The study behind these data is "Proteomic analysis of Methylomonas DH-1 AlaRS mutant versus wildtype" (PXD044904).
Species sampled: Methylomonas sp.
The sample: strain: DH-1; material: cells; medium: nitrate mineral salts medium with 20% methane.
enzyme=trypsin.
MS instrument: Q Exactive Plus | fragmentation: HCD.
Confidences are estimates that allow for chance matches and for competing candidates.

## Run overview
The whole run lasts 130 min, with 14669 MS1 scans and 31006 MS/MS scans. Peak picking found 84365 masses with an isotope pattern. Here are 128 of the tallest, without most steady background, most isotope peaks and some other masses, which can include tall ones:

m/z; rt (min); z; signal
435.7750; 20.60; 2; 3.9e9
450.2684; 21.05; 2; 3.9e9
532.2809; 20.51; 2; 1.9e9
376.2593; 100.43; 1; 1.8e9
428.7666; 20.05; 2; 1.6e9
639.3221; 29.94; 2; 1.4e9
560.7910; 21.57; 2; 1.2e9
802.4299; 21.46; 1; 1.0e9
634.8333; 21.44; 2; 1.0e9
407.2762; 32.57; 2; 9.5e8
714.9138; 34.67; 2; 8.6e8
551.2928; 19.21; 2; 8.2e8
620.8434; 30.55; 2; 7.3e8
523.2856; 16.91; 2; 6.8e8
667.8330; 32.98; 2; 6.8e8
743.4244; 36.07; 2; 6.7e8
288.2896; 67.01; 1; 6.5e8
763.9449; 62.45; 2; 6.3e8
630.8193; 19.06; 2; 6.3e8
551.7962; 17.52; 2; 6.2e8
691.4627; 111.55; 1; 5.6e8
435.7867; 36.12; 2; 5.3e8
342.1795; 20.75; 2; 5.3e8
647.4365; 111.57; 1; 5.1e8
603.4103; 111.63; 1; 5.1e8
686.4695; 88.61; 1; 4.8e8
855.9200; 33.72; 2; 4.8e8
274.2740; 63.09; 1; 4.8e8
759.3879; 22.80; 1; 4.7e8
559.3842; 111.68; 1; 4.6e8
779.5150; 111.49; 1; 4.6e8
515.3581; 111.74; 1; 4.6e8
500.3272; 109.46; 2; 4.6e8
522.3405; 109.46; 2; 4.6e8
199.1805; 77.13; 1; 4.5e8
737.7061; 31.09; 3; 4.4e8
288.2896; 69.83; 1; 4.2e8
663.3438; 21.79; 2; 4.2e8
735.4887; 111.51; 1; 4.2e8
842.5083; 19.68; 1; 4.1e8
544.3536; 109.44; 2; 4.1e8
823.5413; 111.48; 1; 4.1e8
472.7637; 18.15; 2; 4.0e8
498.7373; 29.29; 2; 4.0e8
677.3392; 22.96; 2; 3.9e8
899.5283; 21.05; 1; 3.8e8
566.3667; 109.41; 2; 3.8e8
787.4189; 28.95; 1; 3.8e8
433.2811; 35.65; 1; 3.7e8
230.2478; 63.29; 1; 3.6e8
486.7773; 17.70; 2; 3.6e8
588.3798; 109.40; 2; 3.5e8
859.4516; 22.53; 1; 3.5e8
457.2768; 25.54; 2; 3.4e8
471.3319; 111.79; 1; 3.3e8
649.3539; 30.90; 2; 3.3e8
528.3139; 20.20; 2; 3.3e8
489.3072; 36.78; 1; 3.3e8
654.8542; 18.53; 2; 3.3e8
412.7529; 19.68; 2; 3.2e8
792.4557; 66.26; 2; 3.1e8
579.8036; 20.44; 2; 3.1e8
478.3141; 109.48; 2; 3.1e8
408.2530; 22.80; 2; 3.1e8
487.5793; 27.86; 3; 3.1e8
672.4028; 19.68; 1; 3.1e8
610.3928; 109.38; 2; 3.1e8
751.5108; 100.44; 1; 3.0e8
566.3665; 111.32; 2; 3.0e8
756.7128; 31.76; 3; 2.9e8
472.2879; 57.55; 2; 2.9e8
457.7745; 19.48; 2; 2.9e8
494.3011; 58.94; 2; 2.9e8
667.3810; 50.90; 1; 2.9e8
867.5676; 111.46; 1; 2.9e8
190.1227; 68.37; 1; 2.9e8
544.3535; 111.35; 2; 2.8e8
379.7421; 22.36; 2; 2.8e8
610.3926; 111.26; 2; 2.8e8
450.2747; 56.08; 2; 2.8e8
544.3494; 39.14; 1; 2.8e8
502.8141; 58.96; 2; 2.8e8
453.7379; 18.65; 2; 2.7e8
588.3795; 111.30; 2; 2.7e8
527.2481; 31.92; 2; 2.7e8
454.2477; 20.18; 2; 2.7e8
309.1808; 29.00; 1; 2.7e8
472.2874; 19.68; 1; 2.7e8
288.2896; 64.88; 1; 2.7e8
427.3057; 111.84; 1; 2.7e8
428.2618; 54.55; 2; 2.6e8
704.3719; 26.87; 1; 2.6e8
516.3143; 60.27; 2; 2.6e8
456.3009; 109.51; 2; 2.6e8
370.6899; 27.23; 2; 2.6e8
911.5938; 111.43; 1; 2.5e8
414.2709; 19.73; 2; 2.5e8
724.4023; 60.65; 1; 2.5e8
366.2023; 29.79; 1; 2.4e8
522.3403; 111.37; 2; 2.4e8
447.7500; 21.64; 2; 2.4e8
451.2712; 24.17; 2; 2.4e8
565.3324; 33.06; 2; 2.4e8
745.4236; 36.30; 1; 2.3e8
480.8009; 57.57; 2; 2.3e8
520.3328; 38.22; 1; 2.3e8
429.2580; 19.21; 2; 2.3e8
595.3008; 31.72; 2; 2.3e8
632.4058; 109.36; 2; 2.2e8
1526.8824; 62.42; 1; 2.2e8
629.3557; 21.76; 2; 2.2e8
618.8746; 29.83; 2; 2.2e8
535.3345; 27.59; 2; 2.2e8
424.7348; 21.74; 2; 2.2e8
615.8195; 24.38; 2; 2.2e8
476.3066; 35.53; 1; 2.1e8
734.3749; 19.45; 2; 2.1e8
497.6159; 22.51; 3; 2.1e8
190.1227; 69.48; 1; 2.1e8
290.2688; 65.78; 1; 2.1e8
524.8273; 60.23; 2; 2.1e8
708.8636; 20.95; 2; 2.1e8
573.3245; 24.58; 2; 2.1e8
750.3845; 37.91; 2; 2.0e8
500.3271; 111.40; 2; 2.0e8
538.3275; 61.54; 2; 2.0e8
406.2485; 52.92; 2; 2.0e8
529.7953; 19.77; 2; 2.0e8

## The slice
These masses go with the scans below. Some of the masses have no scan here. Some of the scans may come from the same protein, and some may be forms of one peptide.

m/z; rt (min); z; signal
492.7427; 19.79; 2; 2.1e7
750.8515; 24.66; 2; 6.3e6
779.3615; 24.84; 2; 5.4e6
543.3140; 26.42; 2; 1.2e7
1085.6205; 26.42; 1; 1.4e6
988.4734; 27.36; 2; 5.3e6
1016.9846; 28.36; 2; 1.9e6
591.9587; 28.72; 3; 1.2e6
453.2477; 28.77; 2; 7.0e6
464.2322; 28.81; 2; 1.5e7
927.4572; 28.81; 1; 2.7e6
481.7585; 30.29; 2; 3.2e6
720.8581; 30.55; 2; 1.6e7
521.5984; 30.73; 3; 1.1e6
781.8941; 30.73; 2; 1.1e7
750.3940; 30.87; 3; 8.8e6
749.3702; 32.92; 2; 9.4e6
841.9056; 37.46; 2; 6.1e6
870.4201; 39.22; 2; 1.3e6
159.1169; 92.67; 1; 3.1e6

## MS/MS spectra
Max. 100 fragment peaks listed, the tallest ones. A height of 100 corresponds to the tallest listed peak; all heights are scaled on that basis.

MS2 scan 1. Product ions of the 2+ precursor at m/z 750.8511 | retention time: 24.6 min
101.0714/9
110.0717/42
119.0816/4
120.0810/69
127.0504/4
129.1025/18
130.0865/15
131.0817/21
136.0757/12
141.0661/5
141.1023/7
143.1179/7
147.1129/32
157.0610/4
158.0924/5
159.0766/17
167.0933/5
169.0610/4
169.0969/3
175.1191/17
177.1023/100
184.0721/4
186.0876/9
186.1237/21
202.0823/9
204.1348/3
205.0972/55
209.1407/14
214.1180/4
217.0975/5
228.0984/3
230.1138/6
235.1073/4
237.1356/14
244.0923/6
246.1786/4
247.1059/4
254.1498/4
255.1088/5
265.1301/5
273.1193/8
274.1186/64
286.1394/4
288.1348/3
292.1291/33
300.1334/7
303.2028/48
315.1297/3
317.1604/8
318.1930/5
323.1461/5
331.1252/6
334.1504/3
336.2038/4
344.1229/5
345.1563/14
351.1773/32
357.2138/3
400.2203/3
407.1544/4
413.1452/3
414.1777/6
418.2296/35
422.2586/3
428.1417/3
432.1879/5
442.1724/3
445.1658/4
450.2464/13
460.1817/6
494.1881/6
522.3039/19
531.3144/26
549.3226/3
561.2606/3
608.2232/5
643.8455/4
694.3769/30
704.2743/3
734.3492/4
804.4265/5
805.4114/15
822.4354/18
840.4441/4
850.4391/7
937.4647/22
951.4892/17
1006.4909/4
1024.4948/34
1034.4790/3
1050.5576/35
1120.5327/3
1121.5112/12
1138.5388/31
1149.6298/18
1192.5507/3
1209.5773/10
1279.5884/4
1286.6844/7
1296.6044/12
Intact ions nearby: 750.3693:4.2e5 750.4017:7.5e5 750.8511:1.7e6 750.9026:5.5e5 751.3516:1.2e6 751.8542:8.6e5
Fragment annotation: 147.1129 is y1, 246.1786 is y2, 303.2028 is y3, 418.2296 is y4, 531.3144 is y5, 694.3769 is y6, 822.4354 is y7, 937.4647 is y8, 1024.4948 is y9, 1138.5388 is y10, 1209.5773 is y11, 1296.6044 is y12, 205.0972 is b2, 292.1291 is b3, 129.1025 is y1-18, 130.0865 is y1-17, 400.2203 is y4-18, 804.4265 is y7-18, 805.4114 is y7-17, 1006.4909 is y9-18, 1120.5327 is y10-18, 1121.5112 is y10-17, 561.2606 is y10-17(2+), 1192.5507 is y11-17, 1279.5884 is y12-17, 274.1186 is b3-18, 345.1563 is b4-18, 460.1817 is b5-17, 177.1023 is a2, 131.0817 is internal-SA-28, 141.0661 is internal-SA-18, 158.0924 is internal-AN-28, 159.0766 is internal-SA, 184.0721 is internal-NS-18, 186.0876 is internal-AN, 202.0823 is internal-NS, 217.0975 is internal-FS-18, 235.1073 is internal-FS, 244.0923 is internal-DQ, 255.1088 is internal-SAN-18, 273.1193 is internal-SAN, 286.1394 is internal-LDG, 331.1252 is internal-SDQ, 407.1544 is internal-DQY, 445.1658 is internal-NSDQ, 494.1881 is internal-SDQY, 101.0714 is Q immonium, 120.0810 is F immonium, 136.0757 is Y immonium
Interpretation: GFSANSDQYLDGVK (confidence 99%)
Protein: TonB-dependent receptor (A1507_01005, A0A177NBJ1, Methylomonas koyamae)

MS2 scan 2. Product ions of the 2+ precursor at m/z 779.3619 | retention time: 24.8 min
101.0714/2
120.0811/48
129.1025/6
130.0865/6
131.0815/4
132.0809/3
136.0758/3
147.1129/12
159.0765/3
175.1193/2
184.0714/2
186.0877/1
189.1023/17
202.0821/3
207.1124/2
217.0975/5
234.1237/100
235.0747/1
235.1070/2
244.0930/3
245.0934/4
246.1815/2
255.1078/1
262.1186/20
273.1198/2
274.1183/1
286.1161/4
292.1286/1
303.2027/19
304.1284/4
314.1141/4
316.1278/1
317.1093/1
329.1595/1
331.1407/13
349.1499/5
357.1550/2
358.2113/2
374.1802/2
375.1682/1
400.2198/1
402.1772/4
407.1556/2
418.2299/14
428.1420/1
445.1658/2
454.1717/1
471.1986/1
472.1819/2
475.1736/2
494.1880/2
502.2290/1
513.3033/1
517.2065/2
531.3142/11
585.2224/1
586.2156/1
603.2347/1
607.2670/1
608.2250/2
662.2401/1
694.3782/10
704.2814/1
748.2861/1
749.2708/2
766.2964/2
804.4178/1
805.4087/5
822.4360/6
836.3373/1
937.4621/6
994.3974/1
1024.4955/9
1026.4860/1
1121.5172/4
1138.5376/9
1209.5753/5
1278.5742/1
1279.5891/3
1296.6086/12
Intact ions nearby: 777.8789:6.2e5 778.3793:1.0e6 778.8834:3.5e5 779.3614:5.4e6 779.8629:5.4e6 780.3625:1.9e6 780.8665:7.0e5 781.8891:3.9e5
Relative to scan 1, the neutral mass is about 57.02 Da heavier. Shared peaks include that scan's y5, y6, y7, y8, y9, y10, y11 and y12. Shifted by that mass: scan 1's b2 to 262.1186, b3 to 349.1499.
Fragment annotation: 147.1129 is y1, 246.1815 is y2, 303.2027 is y3, 418.2299 is y4, 531.3142 is y5, 694.3782 is y6, 822.4360 is y7, 937.4621 is y8, 1024.4955 is y9, 1138.5376 is y10, 1209.5753 is y11, 1296.6086 is y12, 262.1186 is b2, 349.1499 is b3, 129.1025 is y1-18, 130.0865 is y1-17, 400.2198 is y4-18, 513.3033 is y5-18, 804.4178 is y7-18, 805.4087 is y7-17, 1121.5172 is y10-17, 1279.5891 is y12-17, 331.1407 is b3-18, 402.1772 is b4-18, 517.2065 is b5-17, 234.1237 is a2, 131.0815 is internal-SA-28, 159.0765 is internal-SA, 184.0714 is internal-NS-18, 186.0877 is internal-AN, 202.0821 is internal-NS, 207.1124 is internal-FS-28, 217.0975 is internal-FS-18, 235.1070 is internal-FS, 244.0930 is internal-DQ, 255.1078 is internal-SAN-18, 273.1198 is internal-SAN, 292.1286 is internal-QY, 317.1093 is internal-NSD, 407.1556 is internal-DQY, 445.1658 is internal-NSDQ, 494.1880 is internal-SDQY, 101.0714 is Q immonium, 120.0811 is F immonium, 136.0758 is Y immonium
Interpretation: (cam)-GFSANSDQYLDGVK (confidence 65%)
Protein: TonB-dependent receptor (A1507_01005, A0A177NBJ1, Methylomonas koyamae), if the peptide is right

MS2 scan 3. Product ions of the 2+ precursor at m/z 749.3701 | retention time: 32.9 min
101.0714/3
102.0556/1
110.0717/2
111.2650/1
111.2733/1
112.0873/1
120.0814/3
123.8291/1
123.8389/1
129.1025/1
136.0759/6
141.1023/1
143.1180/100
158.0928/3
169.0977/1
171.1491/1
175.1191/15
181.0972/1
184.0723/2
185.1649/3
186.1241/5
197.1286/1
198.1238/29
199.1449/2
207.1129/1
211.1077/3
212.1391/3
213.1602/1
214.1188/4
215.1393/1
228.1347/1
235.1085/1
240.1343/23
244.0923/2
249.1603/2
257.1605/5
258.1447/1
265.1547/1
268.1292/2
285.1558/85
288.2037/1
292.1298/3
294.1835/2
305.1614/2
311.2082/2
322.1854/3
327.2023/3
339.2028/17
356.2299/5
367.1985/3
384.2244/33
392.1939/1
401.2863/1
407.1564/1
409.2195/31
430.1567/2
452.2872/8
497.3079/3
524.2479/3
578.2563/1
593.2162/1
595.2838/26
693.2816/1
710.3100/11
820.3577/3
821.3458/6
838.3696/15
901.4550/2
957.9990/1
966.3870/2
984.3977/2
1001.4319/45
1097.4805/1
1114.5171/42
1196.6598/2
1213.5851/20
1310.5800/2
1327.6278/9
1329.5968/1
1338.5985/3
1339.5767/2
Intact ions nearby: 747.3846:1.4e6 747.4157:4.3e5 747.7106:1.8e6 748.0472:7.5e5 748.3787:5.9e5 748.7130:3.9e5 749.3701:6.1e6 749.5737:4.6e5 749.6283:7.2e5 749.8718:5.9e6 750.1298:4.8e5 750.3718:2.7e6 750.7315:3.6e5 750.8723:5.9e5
Fragment annotation: 175.1191 is y1, 322.1854 is y2, 409.2195 is y3, 524.2479 is y4, 595.2838 is y5, 710.3100 is y6, 838.3696 is y7, 1001.4319 is y8, 1114.5171 is y9, 1213.5851 is y10, 1327.6278 is y11, 285.1558 is b2, 384.2244 is b3, 497.3079 is b4, 158.0928 is y1-17, 305.1614 is y2-17, 392.1939 is y3-17, 578.2563 is y5-17, 693.2816 is y6-17, 820.3577 is y7-18, 821.3458 is y7-17, 984.3977 is y8-17, 1097.4805 is y9-17, 268.1292 is b2-17, 367.1985 is b3-17, 143.1180 is a1, 257.1605 is a2, 356.2299 is a3, 185.1649 is internal-VL-28, 186.1241 is internal-NV-28, 207.1129 is internal-SF-28, 213.1602 is internal-VL, 214.1188 is internal-NV, 235.1085 is internal-SF, 244.0923 is internal-QD, 292.1298 is internal-YQ, 327.2023 is internal-NVL, 407.1564 is internal-YQD, 430.1567 is internal-QDAD, 101.0714 is Q immonium, 112.0873 is R-17 immonium, 120.0814 is F immonium, 136.0759 is Y immonium
Interpretation: (cam)-LNVLYQDADSFR (confidence 85%)
Protein: TonB-dependent receptor (A1507_01005, A0A177NBJ1, Methylomonas koyamae)

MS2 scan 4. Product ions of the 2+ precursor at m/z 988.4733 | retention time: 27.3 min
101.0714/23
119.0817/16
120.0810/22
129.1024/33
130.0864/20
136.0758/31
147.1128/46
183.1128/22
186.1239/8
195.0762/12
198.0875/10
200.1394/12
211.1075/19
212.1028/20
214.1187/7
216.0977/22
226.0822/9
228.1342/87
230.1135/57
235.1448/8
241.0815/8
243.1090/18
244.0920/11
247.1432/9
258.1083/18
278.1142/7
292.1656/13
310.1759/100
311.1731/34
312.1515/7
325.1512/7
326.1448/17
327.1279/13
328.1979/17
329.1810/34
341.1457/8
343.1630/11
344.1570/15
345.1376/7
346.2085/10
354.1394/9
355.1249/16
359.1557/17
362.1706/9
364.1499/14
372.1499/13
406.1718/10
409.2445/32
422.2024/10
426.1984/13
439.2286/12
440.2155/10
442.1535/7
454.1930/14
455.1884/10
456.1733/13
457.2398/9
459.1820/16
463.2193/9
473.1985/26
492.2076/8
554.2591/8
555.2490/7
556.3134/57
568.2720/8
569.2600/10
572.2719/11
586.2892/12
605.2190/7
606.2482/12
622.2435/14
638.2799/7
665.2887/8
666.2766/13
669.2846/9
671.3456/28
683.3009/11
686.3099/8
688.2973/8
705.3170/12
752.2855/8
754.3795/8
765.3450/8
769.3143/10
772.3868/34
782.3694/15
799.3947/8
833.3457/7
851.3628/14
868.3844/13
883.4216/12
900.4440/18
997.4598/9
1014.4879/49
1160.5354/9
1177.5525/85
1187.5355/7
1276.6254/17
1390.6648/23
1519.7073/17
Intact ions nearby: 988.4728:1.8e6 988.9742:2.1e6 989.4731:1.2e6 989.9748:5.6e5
Fragment annotation: 147.1128 is y1, 310.1759 is y2, 409.2445 is y3, 556.3134 is y4, 671.3456 is y5, 772.3868 is y6, 900.4440 is y7, 1014.4879 is y8, 1177.5525 is y9, 1276.6254 is y10, 1390.6648 is y11, 1519.7073 is y12, 228.1342 is b2, 329.1810 is b3, 457.2398 is b4, 586.2892 is b5, 799.3947 is b7, 129.1024 is y1-18, 130.0864 is y1-17, 292.1656 is y2-18, 754.3795 is y6-18, 883.4216 is y7-17, 997.4598 is y8-17, 1160.5354 is y9-17, 211.1075 is b2-17, 311.1731 is b3-18, 312.1515 is b3-17, 439.2286 is b4-18, 440.2155 is b4-17, 568.2720 is b5-18, 569.2600 is b5-17, 683.3009 is b6-17, 782.3694 is b7-17, 1187.5355 is b10-17, 200.1394 is a2, 186.1239 is internal-NV-28, 198.0875 is internal-NT-18, 212.1028 is internal-TQ-18, 214.1187 is internal-NV, 216.0977 is internal-NT, 226.0822 is internal-EN-18, 230.1135 is internal-TQ, 243.1090 is internal-NQ, 244.0920 is internal-EN, 247.1432 is internal-FV, 258.1083 is internal-QE, 278.1142 is internal-YN, 325.1512 is internal-ENV-18, 326.1448 is internal-NTQ-18, 327.1279 is internal-QTD-18, 341.1457 is internal-TQE-18, 343.1630 is internal-ENV, 344.1570 is internal-NTQ, 345.1376 is internal-QTD, 354.1394 is internal-QEN-18, 359.1557 is internal-TQE, 362.1706 is internal-DFV, 364.1499 is internal-TDF, 372.1499 is internal-QEN, 406.1718 is internal-YNQ, 459.1820 is internal-NQTD, 463.2193 is internal-TDFV, 473.1985 is internal-NTQE, 492.2076 is internal-QTDF, 101.0714 is Q immonium, 120.0810 is F immonium, 136.0758 is Y immonium
Interpretation: LNTQENVYNQTDFVYK (confidence 99%)
Protein: TonB-dependent receptor (A1507_01005, A0A177NBJ1, Methylomonas koyamae)

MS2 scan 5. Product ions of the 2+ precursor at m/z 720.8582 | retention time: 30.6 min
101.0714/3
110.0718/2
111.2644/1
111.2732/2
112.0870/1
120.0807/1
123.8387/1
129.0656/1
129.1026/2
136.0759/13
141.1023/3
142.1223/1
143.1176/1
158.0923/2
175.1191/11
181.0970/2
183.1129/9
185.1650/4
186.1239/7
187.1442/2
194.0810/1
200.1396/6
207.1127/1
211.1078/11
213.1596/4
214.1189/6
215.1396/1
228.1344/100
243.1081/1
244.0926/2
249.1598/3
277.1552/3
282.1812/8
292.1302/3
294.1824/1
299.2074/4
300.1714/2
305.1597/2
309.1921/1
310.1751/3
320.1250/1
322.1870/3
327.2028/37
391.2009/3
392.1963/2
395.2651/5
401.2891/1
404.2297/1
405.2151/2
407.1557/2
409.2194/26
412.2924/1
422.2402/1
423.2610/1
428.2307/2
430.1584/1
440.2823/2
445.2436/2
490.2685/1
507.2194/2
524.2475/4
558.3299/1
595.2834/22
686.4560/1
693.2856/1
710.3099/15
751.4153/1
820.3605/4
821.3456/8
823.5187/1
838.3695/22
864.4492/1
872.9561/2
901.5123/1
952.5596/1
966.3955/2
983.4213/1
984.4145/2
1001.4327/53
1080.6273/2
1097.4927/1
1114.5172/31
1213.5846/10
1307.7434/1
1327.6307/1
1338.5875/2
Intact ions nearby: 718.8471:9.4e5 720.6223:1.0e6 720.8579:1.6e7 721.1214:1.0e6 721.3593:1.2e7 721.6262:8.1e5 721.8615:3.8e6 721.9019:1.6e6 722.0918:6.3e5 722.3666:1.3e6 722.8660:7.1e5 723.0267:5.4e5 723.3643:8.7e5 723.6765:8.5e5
Relative to scan 3, the neutral mass is about 57.02 Da lighter. The peaks in common include that scan's y4, y5, y6, y7, y8, y9, y10 and y11. Shifted by that mass: that scan's b2 to 228.1344, b3 to 327.2028, b4 to 440.2823.
Fragment annotation: 175.1191 is y1, 322.1870 is y2, 409.2194 is y3, 524.2475 is y4, 595.2834 is y5, 710.3099 is y6, 838.3695 is y7, 1001.4327 is y8, 1114.5172 is y9, 1213.5846 is y10, 1327.6307 is y11, 228.1344 is b2, 327.2028 is b3, 440.2823 is b4, 158.0923 is y1-17, 305.1597 is y2-17, 392.1963 is y3-17, 507.2194 is y4-17, 693.2856 is y6-17, 820.3605 is y7-18, 821.3456 is y7-17, 983.4213 is y8-18, 984.4145 is y8-17, 1097.4927 is y9-17, 211.1078 is b2-17, 309.1921 is b3-18, 310.1751 is b3-17, 423.2610 is b4-17, 200.1396 is a2, 299.2074 is a3, 412.2924 is a4, 185.1650 is internal-VL-28, 186.1239 is internal-NV-28, 213.1596 is internal-VL, 214.1189 is internal-NV, 244.0926 is internal-QD, 249.1598 is internal-LY-28, 277.1552 is internal-LY, 292.1302 is internal-YQ, 405.2151 is internal-LYQ, 407.1557 is internal-YQD, 430.1584 is internal-QDAD, 490.2685 is internal-NVLY, 101.0714 is Q immonium, 112.0870 is R-17 immonium, 120.0807 is F immonium, 136.0759 is Y immonium
Interpretation: LNVLYQDADSFR (confidence 99%)
Protein: TonB-dependent receptor (A1507_01005, A0A177NBJ1, Methylomonas koyamae)

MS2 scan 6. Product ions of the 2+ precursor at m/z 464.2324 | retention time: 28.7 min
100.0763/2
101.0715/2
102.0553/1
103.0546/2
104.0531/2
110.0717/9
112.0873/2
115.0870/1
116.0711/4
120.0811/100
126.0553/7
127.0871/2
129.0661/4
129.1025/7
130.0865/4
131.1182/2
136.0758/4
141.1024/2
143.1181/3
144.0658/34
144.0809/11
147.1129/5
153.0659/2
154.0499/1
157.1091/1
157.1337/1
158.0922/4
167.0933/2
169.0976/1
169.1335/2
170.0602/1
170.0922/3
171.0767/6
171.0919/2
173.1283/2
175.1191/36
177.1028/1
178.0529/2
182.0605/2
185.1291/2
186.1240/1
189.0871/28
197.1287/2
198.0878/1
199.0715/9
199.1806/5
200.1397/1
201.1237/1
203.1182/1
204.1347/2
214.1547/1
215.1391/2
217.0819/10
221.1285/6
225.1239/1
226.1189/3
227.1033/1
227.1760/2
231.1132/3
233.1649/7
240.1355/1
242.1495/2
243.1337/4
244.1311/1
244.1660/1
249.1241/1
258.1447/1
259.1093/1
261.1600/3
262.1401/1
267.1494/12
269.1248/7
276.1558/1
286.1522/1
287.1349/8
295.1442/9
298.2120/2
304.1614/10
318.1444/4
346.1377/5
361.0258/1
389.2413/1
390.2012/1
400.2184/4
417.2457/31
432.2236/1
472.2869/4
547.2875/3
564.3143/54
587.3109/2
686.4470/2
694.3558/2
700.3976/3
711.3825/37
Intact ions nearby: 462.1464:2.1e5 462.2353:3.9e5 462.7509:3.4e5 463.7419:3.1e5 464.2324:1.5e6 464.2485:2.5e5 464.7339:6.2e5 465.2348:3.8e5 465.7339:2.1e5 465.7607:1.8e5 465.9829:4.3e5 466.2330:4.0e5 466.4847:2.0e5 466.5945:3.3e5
Fragment annotation: 175.1191 is y1, 304.1614 is y2, 417.2457 is y3, 564.3143 is y4, 711.3825 is y5, 217.0819 is b2, 157.1091 is y1-18, 158.0922 is y1-17, 286.1522 is y2-18, 287.1349 is y2-17, 400.2184 is y3-17, 547.2875 is y4-17, 694.3558 is y5-17, 199.0715 is b2-18, 346.1377 is b3-18, 189.0871 is a2, 215.1391 is internal-IE-28, 221.1285 is internal-TF-28, 225.1239 is internal-IE-18, 231.1132 is internal-TF-18, 233.1649 is internal-FI-28, 243.1337 is internal-IE, 249.1241 is internal-TF, 261.1600 is internal-FI, 267.1494 is internal-FF-28, 295.1442 is internal-FF, 390.2012 is internal-FIE, 102.0553 is E immonium, 112.0873 is R-17 immonium, 120.0811 is F immonium
Interpretation: DTFFIER (confidence 90%)
Protein: TonB-dependent receptor (A1507_01005, A0A177NBJ1, Methylomonas koyamae)

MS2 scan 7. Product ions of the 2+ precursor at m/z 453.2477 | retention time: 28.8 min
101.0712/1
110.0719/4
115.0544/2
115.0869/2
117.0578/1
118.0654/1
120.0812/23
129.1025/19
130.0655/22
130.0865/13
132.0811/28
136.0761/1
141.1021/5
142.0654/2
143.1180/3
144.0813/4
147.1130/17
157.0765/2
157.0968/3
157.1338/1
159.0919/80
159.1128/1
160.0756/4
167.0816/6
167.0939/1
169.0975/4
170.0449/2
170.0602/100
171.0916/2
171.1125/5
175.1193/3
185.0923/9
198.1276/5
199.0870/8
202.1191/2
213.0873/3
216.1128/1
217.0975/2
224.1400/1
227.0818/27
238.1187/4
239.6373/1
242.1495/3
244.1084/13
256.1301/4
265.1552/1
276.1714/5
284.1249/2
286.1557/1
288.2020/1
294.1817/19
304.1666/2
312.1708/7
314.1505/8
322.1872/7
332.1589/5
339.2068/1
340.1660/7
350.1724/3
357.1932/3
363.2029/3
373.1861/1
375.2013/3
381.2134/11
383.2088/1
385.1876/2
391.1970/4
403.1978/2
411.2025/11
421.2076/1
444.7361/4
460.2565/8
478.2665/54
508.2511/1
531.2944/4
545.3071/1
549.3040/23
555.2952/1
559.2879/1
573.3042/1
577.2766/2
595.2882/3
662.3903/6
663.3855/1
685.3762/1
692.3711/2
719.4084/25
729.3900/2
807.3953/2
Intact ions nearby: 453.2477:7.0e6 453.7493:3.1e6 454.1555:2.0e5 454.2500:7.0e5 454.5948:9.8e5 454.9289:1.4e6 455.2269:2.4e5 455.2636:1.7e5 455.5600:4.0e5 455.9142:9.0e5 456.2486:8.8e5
Fragment annotation: 147.1130 is y1, 294.1817 is y2, 381.2134 is y3, 478.2665 is y4, 239.6373 is y4(2+), 549.3040 is y5, 662.3903 is y6, 719.4084 is y7, 244.1084 is b2, 357.1932 is b3, 129.1025 is y1-18, 130.0865 is y1-17, 276.1714 is y2-18, 363.2029 is y3-18, 460.2565 is y4-18, 531.2944 is y5-18, 216.1128 is a2, 444.7361 is precursor-17(2+), 141.1021 is internal-AP-28, 143.1180 is internal-GI-28, 157.0968 is internal-PS-28, 167.0816 is internal-PS-18, 169.0975 is internal-AP, 171.1125 is internal-GI, 185.0923 is internal-PS, 238.1187 is internal-APS-18, 242.1495 is internal-GIA, 256.1301 is internal-APS, 314.1505 is internal-PSF-18, 332.1589 is internal-PSF, 403.1978 is internal-APSF, 120.0812 is F immonium, 159.0919 is W immonium
Interpretation: WGIAPSFK (confidence 99%)
Protein: TonB-dependent receptor (A1507_01005, A0A177NBJ1, Methylomonas koyamae)

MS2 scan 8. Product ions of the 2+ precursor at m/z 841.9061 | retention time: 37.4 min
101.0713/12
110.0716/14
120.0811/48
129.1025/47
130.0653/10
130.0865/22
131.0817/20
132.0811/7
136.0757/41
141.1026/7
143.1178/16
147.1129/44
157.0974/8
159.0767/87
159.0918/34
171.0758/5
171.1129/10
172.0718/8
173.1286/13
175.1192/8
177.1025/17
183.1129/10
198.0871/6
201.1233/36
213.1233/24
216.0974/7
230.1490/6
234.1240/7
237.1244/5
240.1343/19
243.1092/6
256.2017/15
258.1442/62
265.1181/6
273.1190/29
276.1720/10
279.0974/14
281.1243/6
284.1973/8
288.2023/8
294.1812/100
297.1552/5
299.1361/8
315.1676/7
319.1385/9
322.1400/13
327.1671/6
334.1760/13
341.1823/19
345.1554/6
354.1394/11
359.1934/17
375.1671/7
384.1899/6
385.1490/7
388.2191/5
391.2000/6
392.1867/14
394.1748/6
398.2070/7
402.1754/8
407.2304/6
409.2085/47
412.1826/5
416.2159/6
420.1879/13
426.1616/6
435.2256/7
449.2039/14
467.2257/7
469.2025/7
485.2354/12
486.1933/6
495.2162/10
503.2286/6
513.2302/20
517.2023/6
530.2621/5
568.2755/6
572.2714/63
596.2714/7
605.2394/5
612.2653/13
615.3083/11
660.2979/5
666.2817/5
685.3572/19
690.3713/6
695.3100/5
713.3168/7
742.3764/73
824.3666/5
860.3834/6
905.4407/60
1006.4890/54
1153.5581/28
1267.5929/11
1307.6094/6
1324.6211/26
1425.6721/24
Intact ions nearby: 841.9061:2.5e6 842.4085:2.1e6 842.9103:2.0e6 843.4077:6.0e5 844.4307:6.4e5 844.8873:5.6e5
Fragment annotation: 147.1129 is y1, 294.1812 is y2, 409.2085 is y3, 572.2714 is y4, 685.3572 is y5, 742.3764 is y6, 905.4407 is y7, 1006.4890 is y8, 1153.5581 is y9, 1267.5929 is y10, 1324.6211 is y11, 1425.6721 is y12, 159.0767 is b2, 258.1442 is b3, 359.1934 is b4, 416.2159 is b5, 530.2621 is b6, 129.1025 is y1-18, 130.0865 is y1-17, 276.1720 is y2-18, 391.2000 is y3-18, 568.2755 is y9-18(2+), 240.1343 is b3-18, 341.1823 is b4-18, 398.2070 is b5-18, 513.2302 is b6-17, 660.2979 is b7-17, 131.0817 is a2, 230.1490 is a3, 388.2191 is a5, 143.1178 is internal-GL-28, 157.0974 is internal-GV, 171.1129 is internal-GL, 172.0718 is internal-GN, 173.1286 is internal-VT-28, 183.1129 is internal-VT-18, 201.1233 is internal-VT, 237.1244 is internal-TY-28, 265.1181 is internal-TY, 273.1190 is internal-TGN, 279.0974 is internal-YD, 315.1676 is internal-GVTG, 319.1385 is internal-GNF, 322.1400 is internal-TYG, 334.1760 is internal-YGL, 420.1879 is internal-TGNF, 435.2256 is internal-TYGL, 449.2039 is internal-GLYD, 120.0811 is F immonium, 136.0757 is Y immonium
Interpretation: TGVTGNFTYGLYDFK (confidence 99%)
Protein: TonB-dependent receptor (A1507_01005, A0A177NBJ1, Methylomonas koyamae)

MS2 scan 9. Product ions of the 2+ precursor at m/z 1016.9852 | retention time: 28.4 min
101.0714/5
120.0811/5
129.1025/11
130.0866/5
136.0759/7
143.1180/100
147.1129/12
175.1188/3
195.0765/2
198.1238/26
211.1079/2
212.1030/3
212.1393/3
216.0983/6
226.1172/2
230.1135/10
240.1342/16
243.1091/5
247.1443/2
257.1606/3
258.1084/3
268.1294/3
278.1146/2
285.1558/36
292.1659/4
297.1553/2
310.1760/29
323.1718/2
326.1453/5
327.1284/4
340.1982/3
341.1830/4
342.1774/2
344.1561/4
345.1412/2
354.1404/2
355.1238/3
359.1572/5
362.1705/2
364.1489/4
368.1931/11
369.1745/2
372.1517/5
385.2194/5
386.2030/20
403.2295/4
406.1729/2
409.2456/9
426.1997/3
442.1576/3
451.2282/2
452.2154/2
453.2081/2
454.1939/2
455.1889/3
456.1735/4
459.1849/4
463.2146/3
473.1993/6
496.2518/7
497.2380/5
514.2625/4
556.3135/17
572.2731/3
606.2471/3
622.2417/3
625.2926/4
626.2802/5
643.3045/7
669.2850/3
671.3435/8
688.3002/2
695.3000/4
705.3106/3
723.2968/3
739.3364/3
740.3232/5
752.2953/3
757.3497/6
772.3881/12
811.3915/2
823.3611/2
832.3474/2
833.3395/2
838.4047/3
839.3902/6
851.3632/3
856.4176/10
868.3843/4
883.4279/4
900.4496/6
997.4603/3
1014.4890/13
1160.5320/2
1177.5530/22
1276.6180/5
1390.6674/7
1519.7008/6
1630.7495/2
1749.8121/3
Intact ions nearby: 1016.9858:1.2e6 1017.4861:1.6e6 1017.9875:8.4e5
Fragment annotation: 147.1129 is y1, 310.1760 is y2, 409.2456 is y3, 556.3135 is y4, 671.3435 is y5, 772.3881 is y6, 900.4496 is y7, 1014.4890 is y8, 1177.5530 is y9, 1276.6180 is y10, 1390.6674 is y11, 1519.7008 is y12, 285.1558 is b2, 386.2030 is b3, 514.2625 is b4, 643.3045 is b5, 757.3497 is b6, 856.4176 is b7, 129.1025 is y1-18, 130.0866 is y1-17, 292.1659 is y2-18, 883.4279 is y7-17, 997.4603 is y8-17, 1160.5320 is y9-17, 1630.7495 is y13-17, 268.1294 is b2-17, 368.1931 is b3-18, 369.1745 is b3-17, 496.2518 is b4-18, 497.2380 is b4-17, 625.2926 is b5-18, 626.2802 is b5-17, 739.3364 is b6-18, 740.3232 is b6-17, 838.4047 is b7-18, 839.3902 is b7-17, 143.1180 is a1, 257.1606 is a2, 212.1030 is internal-TQ-18, 216.0983 is internal-NT, 230.1135 is internal-TQ, 243.1091 is internal-NQ, 247.1443 is internal-FV, 258.1084 is internal-QE, 278.1146 is internal-YN, 326.1453 is internal-NTQ-18, 327.1284 is internal-QTD-18, 344.1561 is internal-NTQ, 345.1412 is internal-QTD, 354.1404 is internal-QEN-18, 359.1572 is internal-TQE, 362.1705 is internal-DFV, 364.1489 is internal-TDF, 372.1517 is internal-QEN, 406.1729 is internal-YNQ, 459.1849 is internal-NQTD, 473.1993 is internal-NTQE, 101.0714 is Q immonium, 120.0811 is F immonium, 136.0759 is Y immonium
Interpretation: (cam)-LNTQENVYNQTDFVYK (confidence 40%)
Protein: TonB-dependent receptor (A1507_01005, A0A177NBJ1, Methylomonas koyamae), if the peptide is right

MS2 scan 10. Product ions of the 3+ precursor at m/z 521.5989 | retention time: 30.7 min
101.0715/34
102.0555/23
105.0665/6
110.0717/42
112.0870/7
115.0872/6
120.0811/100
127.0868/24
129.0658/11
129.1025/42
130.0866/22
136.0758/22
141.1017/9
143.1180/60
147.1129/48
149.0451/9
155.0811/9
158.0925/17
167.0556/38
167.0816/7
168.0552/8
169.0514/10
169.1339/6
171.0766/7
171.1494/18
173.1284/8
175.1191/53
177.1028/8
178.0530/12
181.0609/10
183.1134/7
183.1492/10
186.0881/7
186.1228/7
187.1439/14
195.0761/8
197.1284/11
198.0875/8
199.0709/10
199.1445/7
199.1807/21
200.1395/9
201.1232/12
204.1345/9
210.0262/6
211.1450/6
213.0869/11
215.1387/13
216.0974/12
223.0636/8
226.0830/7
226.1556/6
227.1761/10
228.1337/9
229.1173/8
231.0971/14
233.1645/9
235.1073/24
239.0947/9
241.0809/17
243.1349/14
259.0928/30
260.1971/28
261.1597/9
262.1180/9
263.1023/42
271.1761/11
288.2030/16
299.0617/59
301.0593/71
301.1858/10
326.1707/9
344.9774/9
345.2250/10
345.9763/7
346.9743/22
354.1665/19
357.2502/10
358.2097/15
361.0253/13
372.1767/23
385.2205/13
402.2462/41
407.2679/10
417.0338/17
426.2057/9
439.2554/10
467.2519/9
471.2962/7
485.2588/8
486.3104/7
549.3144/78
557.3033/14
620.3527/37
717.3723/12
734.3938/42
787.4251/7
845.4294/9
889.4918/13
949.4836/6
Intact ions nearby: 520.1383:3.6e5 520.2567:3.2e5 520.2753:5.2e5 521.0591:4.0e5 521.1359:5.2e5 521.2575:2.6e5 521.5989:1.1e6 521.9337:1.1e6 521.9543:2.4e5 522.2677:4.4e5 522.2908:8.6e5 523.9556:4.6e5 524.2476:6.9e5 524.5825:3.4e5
Fragment annotation: 175.1191 is y1, 288.2030 is y2, 402.2462 is y3, 549.3144 is y4, 620.3527 is y5, 734.3938 is y6, 949.4836 is y8, 717.3723 is y12(2+), 259.0928 is b2, 372.1767 is b3, 485.2588 is b4, 158.0925 is y1-17, 271.1761 is y2-17, 385.2205 is y3-17, 845.4294 is y7-17, 241.0809 is b2-18, 354.1665 is b3-18, 467.2519 is b4-18, 102.0555 is a1, 231.0971 is a2, 101.0715 is Q immonium, 112.0870 is R-17 immonium, 120.0811 is F immonium
Interpretation: EELIESQNAFNLR (confidence 99%)
Protein: TonB-dependent receptor (A1507_01005, A0A177NBJ1, Methylomonas koyamae)

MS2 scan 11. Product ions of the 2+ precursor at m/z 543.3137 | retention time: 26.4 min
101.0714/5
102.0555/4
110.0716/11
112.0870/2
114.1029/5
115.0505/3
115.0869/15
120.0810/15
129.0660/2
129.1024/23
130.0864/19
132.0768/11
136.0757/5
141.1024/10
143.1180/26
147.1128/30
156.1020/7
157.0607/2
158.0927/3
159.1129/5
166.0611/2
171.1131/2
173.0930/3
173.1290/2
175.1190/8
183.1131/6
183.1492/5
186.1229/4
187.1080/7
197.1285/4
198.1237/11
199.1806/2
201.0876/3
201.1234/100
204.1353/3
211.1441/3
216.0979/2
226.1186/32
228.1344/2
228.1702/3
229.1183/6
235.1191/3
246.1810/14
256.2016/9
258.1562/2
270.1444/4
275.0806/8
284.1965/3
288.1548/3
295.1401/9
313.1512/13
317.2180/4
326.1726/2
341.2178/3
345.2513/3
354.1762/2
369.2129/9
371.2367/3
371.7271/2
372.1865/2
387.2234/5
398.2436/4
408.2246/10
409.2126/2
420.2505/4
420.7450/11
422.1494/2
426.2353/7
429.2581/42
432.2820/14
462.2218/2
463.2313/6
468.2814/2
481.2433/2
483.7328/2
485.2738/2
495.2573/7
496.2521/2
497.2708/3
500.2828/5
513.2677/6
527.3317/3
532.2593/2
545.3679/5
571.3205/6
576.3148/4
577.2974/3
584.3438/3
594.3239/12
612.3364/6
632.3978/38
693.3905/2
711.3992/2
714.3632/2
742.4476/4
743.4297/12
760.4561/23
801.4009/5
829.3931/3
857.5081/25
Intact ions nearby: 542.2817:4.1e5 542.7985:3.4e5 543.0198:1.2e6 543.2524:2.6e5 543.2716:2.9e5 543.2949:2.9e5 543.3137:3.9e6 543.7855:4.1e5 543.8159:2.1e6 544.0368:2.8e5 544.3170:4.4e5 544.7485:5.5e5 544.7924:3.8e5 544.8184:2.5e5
Fragment annotation: 147.1128 is y1, 246.1810 is y2, 345.2513 is y3, 432.2820 is y4, 545.3679 is y5, 632.3978 is y6, 760.4561 is y7, 857.5081 is y8, 429.2581 is y8(2+), 229.1183 is b2, 326.1726 is b3, 129.1024 is y1-18, 130.0864 is y1-17, 228.1702 is y2-18, 742.4476 is y7-18, 743.4297 is y7-17, 371.7271 is y7-18(2+), 420.2505 is y8-18(2+), 420.7450 is y8-17(2+), 201.1234 is a2, 159.1129 is internal-SV-28, 183.1492 is internal-IP-28, 187.1080 is internal-SV, 198.1237 is internal-PQ-28, 211.1441 is internal-IP, 216.0979 is internal-QS, 226.1186 is internal-PQ, 270.1444 is internal-SIS-18, 288.1548 is internal-SIS, 295.1401 is internal-PQS-18, 313.1512 is internal-PQS, 387.2234 is internal-SISV, 426.2353 is internal-IPQS, 513.2677 is internal-PQSIS, 612.3364 is internal-PQSISV, 101.0714 is Q immonium
Interpretation: DIPQSISVVK (confidence 99%)
Protein: TonB-dependent receptor (A1507_01005, A0A177NBJ1, Methylomonas koyamae)

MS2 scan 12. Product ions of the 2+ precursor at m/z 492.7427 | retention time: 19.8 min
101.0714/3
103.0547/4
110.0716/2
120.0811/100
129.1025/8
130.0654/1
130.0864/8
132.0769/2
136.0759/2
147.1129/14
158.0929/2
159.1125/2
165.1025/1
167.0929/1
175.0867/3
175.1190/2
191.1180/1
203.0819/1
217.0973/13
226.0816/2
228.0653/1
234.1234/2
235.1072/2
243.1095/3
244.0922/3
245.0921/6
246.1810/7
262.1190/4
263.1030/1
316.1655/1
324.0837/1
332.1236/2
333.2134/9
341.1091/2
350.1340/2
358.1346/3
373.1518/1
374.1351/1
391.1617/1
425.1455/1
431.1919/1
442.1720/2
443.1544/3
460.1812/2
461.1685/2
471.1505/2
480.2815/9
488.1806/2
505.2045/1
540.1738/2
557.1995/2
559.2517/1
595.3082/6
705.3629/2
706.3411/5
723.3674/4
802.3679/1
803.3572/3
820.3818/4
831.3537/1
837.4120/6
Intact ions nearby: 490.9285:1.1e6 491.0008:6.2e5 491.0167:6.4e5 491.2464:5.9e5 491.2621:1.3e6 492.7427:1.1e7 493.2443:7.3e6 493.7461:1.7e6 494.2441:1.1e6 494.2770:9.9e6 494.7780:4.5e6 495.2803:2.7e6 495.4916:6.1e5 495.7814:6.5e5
Fragment annotation: 147.1129 is y1, 246.1810 is y2, 333.2134 is y3, 480.2815 is y4, 595.3082 is y5, 723.3674 is y6, 837.4120 is y7, 262.1190 is b2, 505.2045 is b4, 129.1025 is y1-18, 130.0864 is y1-17, 705.3629 is y6-18, 706.3411 is y6-17, 820.3818 is y7-17, 245.0921 is b2-17, 373.1518 is b3-17, 488.1806 is b4-17, 234.1234 is a2, 217.0973 is internal-FS-18, 235.1072 is internal-FS, 243.1095 is internal-NQ, 244.0922 is internal-QD, 263.1030 is internal-DF, 332.1236 is internal-DFS-18, 350.1340 is internal-DFS, 358.1346 is internal-NQD, 391.1617 is internal-QDF, 101.0714 is Q immonium, 120.0811 is F immonium
Interpretation: FNQDFSVK (confidence 99%)
Protein: TonB-dependent receptor (A1507_01005, A0A177NBJ1, Methylomonas koyamae)

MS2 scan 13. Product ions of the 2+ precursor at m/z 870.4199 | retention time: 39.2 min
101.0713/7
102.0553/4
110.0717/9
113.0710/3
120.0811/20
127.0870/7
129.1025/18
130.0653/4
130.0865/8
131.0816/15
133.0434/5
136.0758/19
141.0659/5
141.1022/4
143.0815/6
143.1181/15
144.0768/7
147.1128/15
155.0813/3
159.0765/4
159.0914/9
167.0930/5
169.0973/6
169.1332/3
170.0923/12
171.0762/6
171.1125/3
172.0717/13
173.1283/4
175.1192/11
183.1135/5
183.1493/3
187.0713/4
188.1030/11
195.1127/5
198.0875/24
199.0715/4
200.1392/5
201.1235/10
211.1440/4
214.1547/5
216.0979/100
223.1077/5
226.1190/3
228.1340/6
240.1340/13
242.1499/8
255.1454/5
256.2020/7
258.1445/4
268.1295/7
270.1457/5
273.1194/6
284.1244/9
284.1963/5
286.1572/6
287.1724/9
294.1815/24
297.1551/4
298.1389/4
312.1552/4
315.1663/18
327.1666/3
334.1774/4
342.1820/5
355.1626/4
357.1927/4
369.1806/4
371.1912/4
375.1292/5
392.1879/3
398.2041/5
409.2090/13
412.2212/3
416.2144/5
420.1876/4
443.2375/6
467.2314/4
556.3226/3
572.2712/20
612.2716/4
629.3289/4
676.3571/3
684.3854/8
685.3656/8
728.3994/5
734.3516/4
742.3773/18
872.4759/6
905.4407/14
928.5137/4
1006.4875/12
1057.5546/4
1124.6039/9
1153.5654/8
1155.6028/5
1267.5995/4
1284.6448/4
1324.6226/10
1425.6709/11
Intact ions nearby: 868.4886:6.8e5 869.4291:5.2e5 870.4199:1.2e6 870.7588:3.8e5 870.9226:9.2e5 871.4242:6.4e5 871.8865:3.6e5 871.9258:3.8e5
Relative to scan 8, this peptide measures about 57.03 Da heavier. Recurring here: that scan's y4, y6, y7, y8, y9, y10, y11 and y12. Moved by the same mass: scan 8's b2 to 216.0979, b3 to 315.1663, b4 to 416.2144.
Fragment annotation: 147.1128 is y1, 294.1815 is y2, 409.2090 is y3, 572.2712 is y4, 742.3773 is y6, 905.4407 is y7, 1006.4875 is y8, 1153.5654 is y9, 1267.5995 is y10, 1324.6226 is y11, 1425.6709 is y12, 159.0765 is b1, 216.0979 is b2, 315.1663 is b3, 416.2144 is b4, 734.3516 is b7, 129.1025 is y1-18, 130.0865 is y1-17, 198.0875 is b2-18, 297.1551 is b3-18, 398.2041 is b4-18, 131.0816 is a1, 188.1030 is a2, 287.1724 is a3, 143.1181 is internal-GL-28, 144.0768 is internal-GN-28, 171.1125 is internal-GL, 172.0717 is internal-GN, 173.1283 is internal-VT-28, 183.1135 is internal-VT-18, 201.1235 is internal-VT, 240.1340 is internal-GVT-18, 258.1445 is internal-GVT, 273.1194 is internal-TGN, 334.1774 is internal-YGL, 420.1876 is internal-TGNF, 120.0811 is F immonium, 136.0758 is Y immonium
Interpretation: (cam)-TGVTGNFTYGLYDFK (confidence 85%)
Protein: TonB-dependent receptor (A1507_01005, A0A177NBJ1, Methylomonas koyamae)

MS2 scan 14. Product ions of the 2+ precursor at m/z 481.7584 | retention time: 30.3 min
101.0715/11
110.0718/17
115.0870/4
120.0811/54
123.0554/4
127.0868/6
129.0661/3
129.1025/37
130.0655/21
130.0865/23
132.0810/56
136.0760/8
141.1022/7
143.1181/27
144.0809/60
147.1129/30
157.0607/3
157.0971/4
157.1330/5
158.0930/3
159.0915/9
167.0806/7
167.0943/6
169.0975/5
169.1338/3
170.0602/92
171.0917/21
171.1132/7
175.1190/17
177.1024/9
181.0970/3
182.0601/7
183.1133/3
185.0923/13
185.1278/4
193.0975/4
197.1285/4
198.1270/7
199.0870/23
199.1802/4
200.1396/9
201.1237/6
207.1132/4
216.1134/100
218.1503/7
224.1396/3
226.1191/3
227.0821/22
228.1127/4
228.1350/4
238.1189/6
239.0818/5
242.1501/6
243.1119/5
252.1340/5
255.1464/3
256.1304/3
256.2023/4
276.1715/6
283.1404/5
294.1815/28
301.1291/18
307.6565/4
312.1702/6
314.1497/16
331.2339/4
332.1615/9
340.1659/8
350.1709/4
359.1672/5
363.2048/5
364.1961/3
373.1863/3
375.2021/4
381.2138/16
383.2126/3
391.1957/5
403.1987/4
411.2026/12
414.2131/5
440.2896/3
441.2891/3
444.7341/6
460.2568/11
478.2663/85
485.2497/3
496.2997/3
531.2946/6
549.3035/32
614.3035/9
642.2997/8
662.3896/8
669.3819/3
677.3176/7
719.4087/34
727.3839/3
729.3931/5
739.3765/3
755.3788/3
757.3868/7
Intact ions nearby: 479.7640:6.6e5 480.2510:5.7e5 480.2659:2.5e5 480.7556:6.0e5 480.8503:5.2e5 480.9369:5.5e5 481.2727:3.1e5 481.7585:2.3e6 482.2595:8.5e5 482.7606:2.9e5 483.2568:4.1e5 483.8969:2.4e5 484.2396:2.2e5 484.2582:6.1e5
Relative to scan 7, the neutral mass is about 57.02 Da heavier. The peaks in common include scan 7's y1, y2, y3, y4, y5, y6 and y7. Moved by the same mass: scan 7's b2 to 301.1291, b3 to 414.2131.
Fragment annotation: 147.1129 is y1, 294.1815 is y2, 381.2138 is y3, 478.2663 is y4, 549.3035 is y5, 662.3896 is y6, 719.4087 is y7, 301.1291 is b2, 414.2131 is b3, 485.2497 is b4, 129.1025 is y1-18, 130.0865 is y1-17, 276.1715 is y2-18, 363.2048 is y3-18, 460.2568 is y4-18, 531.2946 is y5-18, 216.1134 is a1, 238.1189 is internal-APS-18, 242.1501 is internal-GIA, 256.1304 is internal-APS, 314.1497 is internal-PSF-18, 332.1615 is internal-PSF, 403.1987 is internal-APSF, 120.0811 is F immonium, 159.0915 is W immonium
Interpretation: (cam)-WGIAPSFK (confidence 90%)
Protein: TonB-dependent receptor (A1507_01005, A0A177NBJ1, Methylomonas koyamae)

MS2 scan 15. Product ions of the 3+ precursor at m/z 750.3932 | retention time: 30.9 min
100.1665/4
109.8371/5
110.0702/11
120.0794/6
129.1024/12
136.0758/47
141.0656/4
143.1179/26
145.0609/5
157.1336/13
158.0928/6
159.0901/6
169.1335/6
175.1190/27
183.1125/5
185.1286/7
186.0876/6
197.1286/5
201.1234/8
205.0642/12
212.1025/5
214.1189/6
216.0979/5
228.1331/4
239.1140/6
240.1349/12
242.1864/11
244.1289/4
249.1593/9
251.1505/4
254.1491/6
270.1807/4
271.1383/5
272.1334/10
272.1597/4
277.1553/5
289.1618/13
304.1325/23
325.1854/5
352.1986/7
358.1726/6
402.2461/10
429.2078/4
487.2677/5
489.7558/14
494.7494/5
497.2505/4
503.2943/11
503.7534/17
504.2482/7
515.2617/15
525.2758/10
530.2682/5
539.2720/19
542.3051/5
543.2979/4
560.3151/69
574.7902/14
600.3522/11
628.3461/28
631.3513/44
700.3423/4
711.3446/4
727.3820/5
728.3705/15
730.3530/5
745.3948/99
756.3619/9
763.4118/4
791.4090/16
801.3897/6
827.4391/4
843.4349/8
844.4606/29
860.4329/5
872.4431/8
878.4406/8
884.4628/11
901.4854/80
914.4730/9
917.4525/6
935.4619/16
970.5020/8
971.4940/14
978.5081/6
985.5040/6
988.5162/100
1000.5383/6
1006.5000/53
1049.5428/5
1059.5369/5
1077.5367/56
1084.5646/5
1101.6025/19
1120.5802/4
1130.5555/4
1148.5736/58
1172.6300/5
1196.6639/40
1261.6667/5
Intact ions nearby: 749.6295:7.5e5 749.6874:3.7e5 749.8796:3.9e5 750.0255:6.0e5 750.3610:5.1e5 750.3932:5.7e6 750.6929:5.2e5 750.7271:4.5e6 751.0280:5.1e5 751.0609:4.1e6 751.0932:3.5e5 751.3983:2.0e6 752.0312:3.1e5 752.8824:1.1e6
Fragment annotation: 175.1190 is y1, 289.1618 is y2, 402.2461 is y3, 503.2943 is y4, 560.3151 is y5, 631.3513 is y6, 745.3948 is y7, 844.4606 is y8, 901.4854 is y9, 988.5162 is y10, 1101.6025 is y11, 1172.6300 is y12, 277.1553 is b2, 515.2617 is b4, 628.3461 is b5, 791.4090 is b6, 878.4406 is b7, 935.4619 is b8, 1006.5000 is b9, 503.7534 is b9(2+), 1077.5367 is b10, 539.2720 is b10(2+), 1148.5736 is b11, 574.7902 is b11(2+), 1261.6667 is b12, 158.0928 is y1-17, 272.1334 is y2-17, 542.3051 is y5-18, 727.3820 is y7-18, 728.3705 is y7-17, 827.4391 is y8-17, 884.4628 is y9-17, 970.5020 is y10-18, 971.4940 is y10-17, 978.5081 is y20-17(2+), 497.2505 is b4-18, 860.4329 is b7-18, 917.4525 is b8-18, 494.7494 is b9-18(2+), 530.2682 is b10-18(2+), 1130.5555 is b11-18, 249.1593 is a2, 487.2677 is a4, 600.3522 is a5, 763.4118 is a6, 1049.5428 is a10, 1120.5802 is a11, 145.0609 is internal-SG, 157.1336 is internal-AL-28, 183.1125 is internal-LS-18, 185.1286 is internal-AL, 186.0876 is internal-NA, 201.1234 is internal-LS, 214.1189 is internal-VN, 216.0979 is internal-SGA, 228.1331 is internal-IN, 239.1140 is internal-TH, 244.1289 is internal-SGV, 251.1505 is internal-HL, 254.1491 is internal-ALS-18, 271.1383 is internal-GVN, 272.1597 is internal-ALS, 352.1986 is internal-LTH, 358.1726 is internal-SGVN, 110.0702 is H immonium, 136.0758 is Y immonium
Interpretation: YLTHLYSGAAALSGVNAGTINR (confidence 99%)
Protein: a variant or close relative of TonB-dependent receptor (A1507_01005, A0A177NBJ1, Methylomonas koyamae)

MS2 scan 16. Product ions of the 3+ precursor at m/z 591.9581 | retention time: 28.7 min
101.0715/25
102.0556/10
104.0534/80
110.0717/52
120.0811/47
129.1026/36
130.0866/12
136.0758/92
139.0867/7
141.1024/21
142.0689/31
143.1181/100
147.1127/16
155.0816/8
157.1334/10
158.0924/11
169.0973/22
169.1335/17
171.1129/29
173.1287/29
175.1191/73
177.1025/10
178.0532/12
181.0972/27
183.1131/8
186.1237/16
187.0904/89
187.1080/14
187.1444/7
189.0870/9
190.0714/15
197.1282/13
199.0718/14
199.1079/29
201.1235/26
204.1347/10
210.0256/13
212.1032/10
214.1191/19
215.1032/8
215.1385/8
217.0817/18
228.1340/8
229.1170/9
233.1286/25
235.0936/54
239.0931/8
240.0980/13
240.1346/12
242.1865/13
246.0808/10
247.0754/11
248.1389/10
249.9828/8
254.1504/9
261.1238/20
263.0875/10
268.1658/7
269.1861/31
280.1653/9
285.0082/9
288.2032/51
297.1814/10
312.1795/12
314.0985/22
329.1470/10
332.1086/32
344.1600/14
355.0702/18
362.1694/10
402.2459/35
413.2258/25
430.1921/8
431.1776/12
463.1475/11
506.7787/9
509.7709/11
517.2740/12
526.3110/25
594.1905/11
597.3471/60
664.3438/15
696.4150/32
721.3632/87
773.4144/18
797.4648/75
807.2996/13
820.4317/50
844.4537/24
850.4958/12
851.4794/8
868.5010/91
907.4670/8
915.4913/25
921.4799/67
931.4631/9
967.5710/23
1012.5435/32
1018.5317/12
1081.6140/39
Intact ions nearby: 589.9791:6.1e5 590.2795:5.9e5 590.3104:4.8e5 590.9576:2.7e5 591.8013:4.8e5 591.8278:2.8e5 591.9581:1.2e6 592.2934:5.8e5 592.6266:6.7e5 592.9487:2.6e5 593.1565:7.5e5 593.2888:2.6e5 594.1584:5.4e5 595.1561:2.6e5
Fragment annotation: 175.1191 is y1, 312.1795 is y2, 413.2258 is y3, 526.3110 is y4, 597.3471 is y5, 696.4150 is y6, 797.4648 is y7, 868.5010 is y8, 967.5710 is y9, 1081.6140 is y10, 263.0875 is b2, 594.1905 is b5, 807.2996 is b7, 158.0924 is y1-17, 850.4958 is y8-18, 851.4794 is y8-17, 235.0936 is a2, 314.0985 is internal-DTD-18, 329.1470 is internal-DVN, 332.1086 is internal-DTD, 430.1921 is internal-TDVN, 431.1776 is internal-DTDV, 463.1475 is internal-MDTD, 104.0534 is M immonium, 110.0717 is H immonium
Interpretation: MMDTDVNVATVALTHR (confidence 99%)
Protein: TonB-dependent receptor (A1507_01005, A0A177NBJ1, Methylomonas koyamae)
Probable second peptide in the scan: YPTVGFDINR [z=2] - 261.1238 is b2, 362.1694 is b3, 402.2459 is y3, 517.2740 is y4, 664.3438 is y5, 721.3632 is y6, 820.4317 is y7, 921.4799 is y8, 1018.5317 is y9

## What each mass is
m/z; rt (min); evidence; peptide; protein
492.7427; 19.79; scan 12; FNQDFSVK; TonB-dependent receptor (A0A177NBJ1)
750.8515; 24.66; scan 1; GFSANSDQYLDGVK; TonB-dependent receptor (A0A177NBJ1)
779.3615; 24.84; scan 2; (cam)-GFSANSDQYLDGVK (uncertain); TonB-dependent receptor (A0A177NBJ1), if the peptide is right
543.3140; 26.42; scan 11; DIPQSISVVK; TonB-dependent receptor (A0A177NBJ1)
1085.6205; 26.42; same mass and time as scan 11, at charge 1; DIPQSISVVK; TonB-dependent receptor (A0A177NBJ1)
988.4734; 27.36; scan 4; LNTQENVYNQTDFVYK; TonB-dependent receptor (A0A177NBJ1)
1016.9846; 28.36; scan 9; (cam)-LNTQENVYNQTDFVYK (only a guess); TonB-dependent receptor (A0A177NBJ1), if the peptide is right
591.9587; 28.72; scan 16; MMDTDVNVATVALTHR; TonB-dependent receptor (A0A177NBJ1)
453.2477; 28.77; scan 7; WGIAPSFK; TonB-dependent receptor (A0A177NBJ1)
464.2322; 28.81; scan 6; DTFFIER; TonB-dependent receptor (A0A177NBJ1)
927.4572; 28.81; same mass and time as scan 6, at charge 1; DTFFIER; TonB-dependent receptor (A0A177NBJ1)
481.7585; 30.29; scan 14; (cam)-WGIAPSFK; TonB-dependent receptor (A0A177NBJ1)
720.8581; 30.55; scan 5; LNVLYQDADSFR; TonB-dependent receptor (A0A177NBJ1)
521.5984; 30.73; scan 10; EELIESQNAFNLR; TonB-dependent receptor (A0A177NBJ1)
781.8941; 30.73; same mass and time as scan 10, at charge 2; EELIESQNAFNLR; TonB-dependent receptor (A0A177NBJ1)
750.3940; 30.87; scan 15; YLTHLYSGAAALSGVNAGTINR; a variant or close relative of TonB-dependent receptor (A0A177NBJ1)
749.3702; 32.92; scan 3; (cam)-LNVLYQDADSFR; TonB-dependent receptor (A0A177NBJ1)
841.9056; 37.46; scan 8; TGVTGNFTYGLYDFK; TonB-dependent receptor (A0A177NBJ1)
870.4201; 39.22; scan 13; (cam)-TGVTGNFTYGLYDFK; TonB-dependent receptor (A0A177NBJ1)
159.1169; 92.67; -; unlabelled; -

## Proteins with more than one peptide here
- Scans 1, 3, 4, 5, 6, 7, 8, 10, 11, 12, 13, 14, 15 and 16: 11 peptides of TonB-dependent receptor (A1507_01005, A0A177NBJ1, Methylomonas koyamae) or of its close relatives. Scans 2 and 9 may belong here too.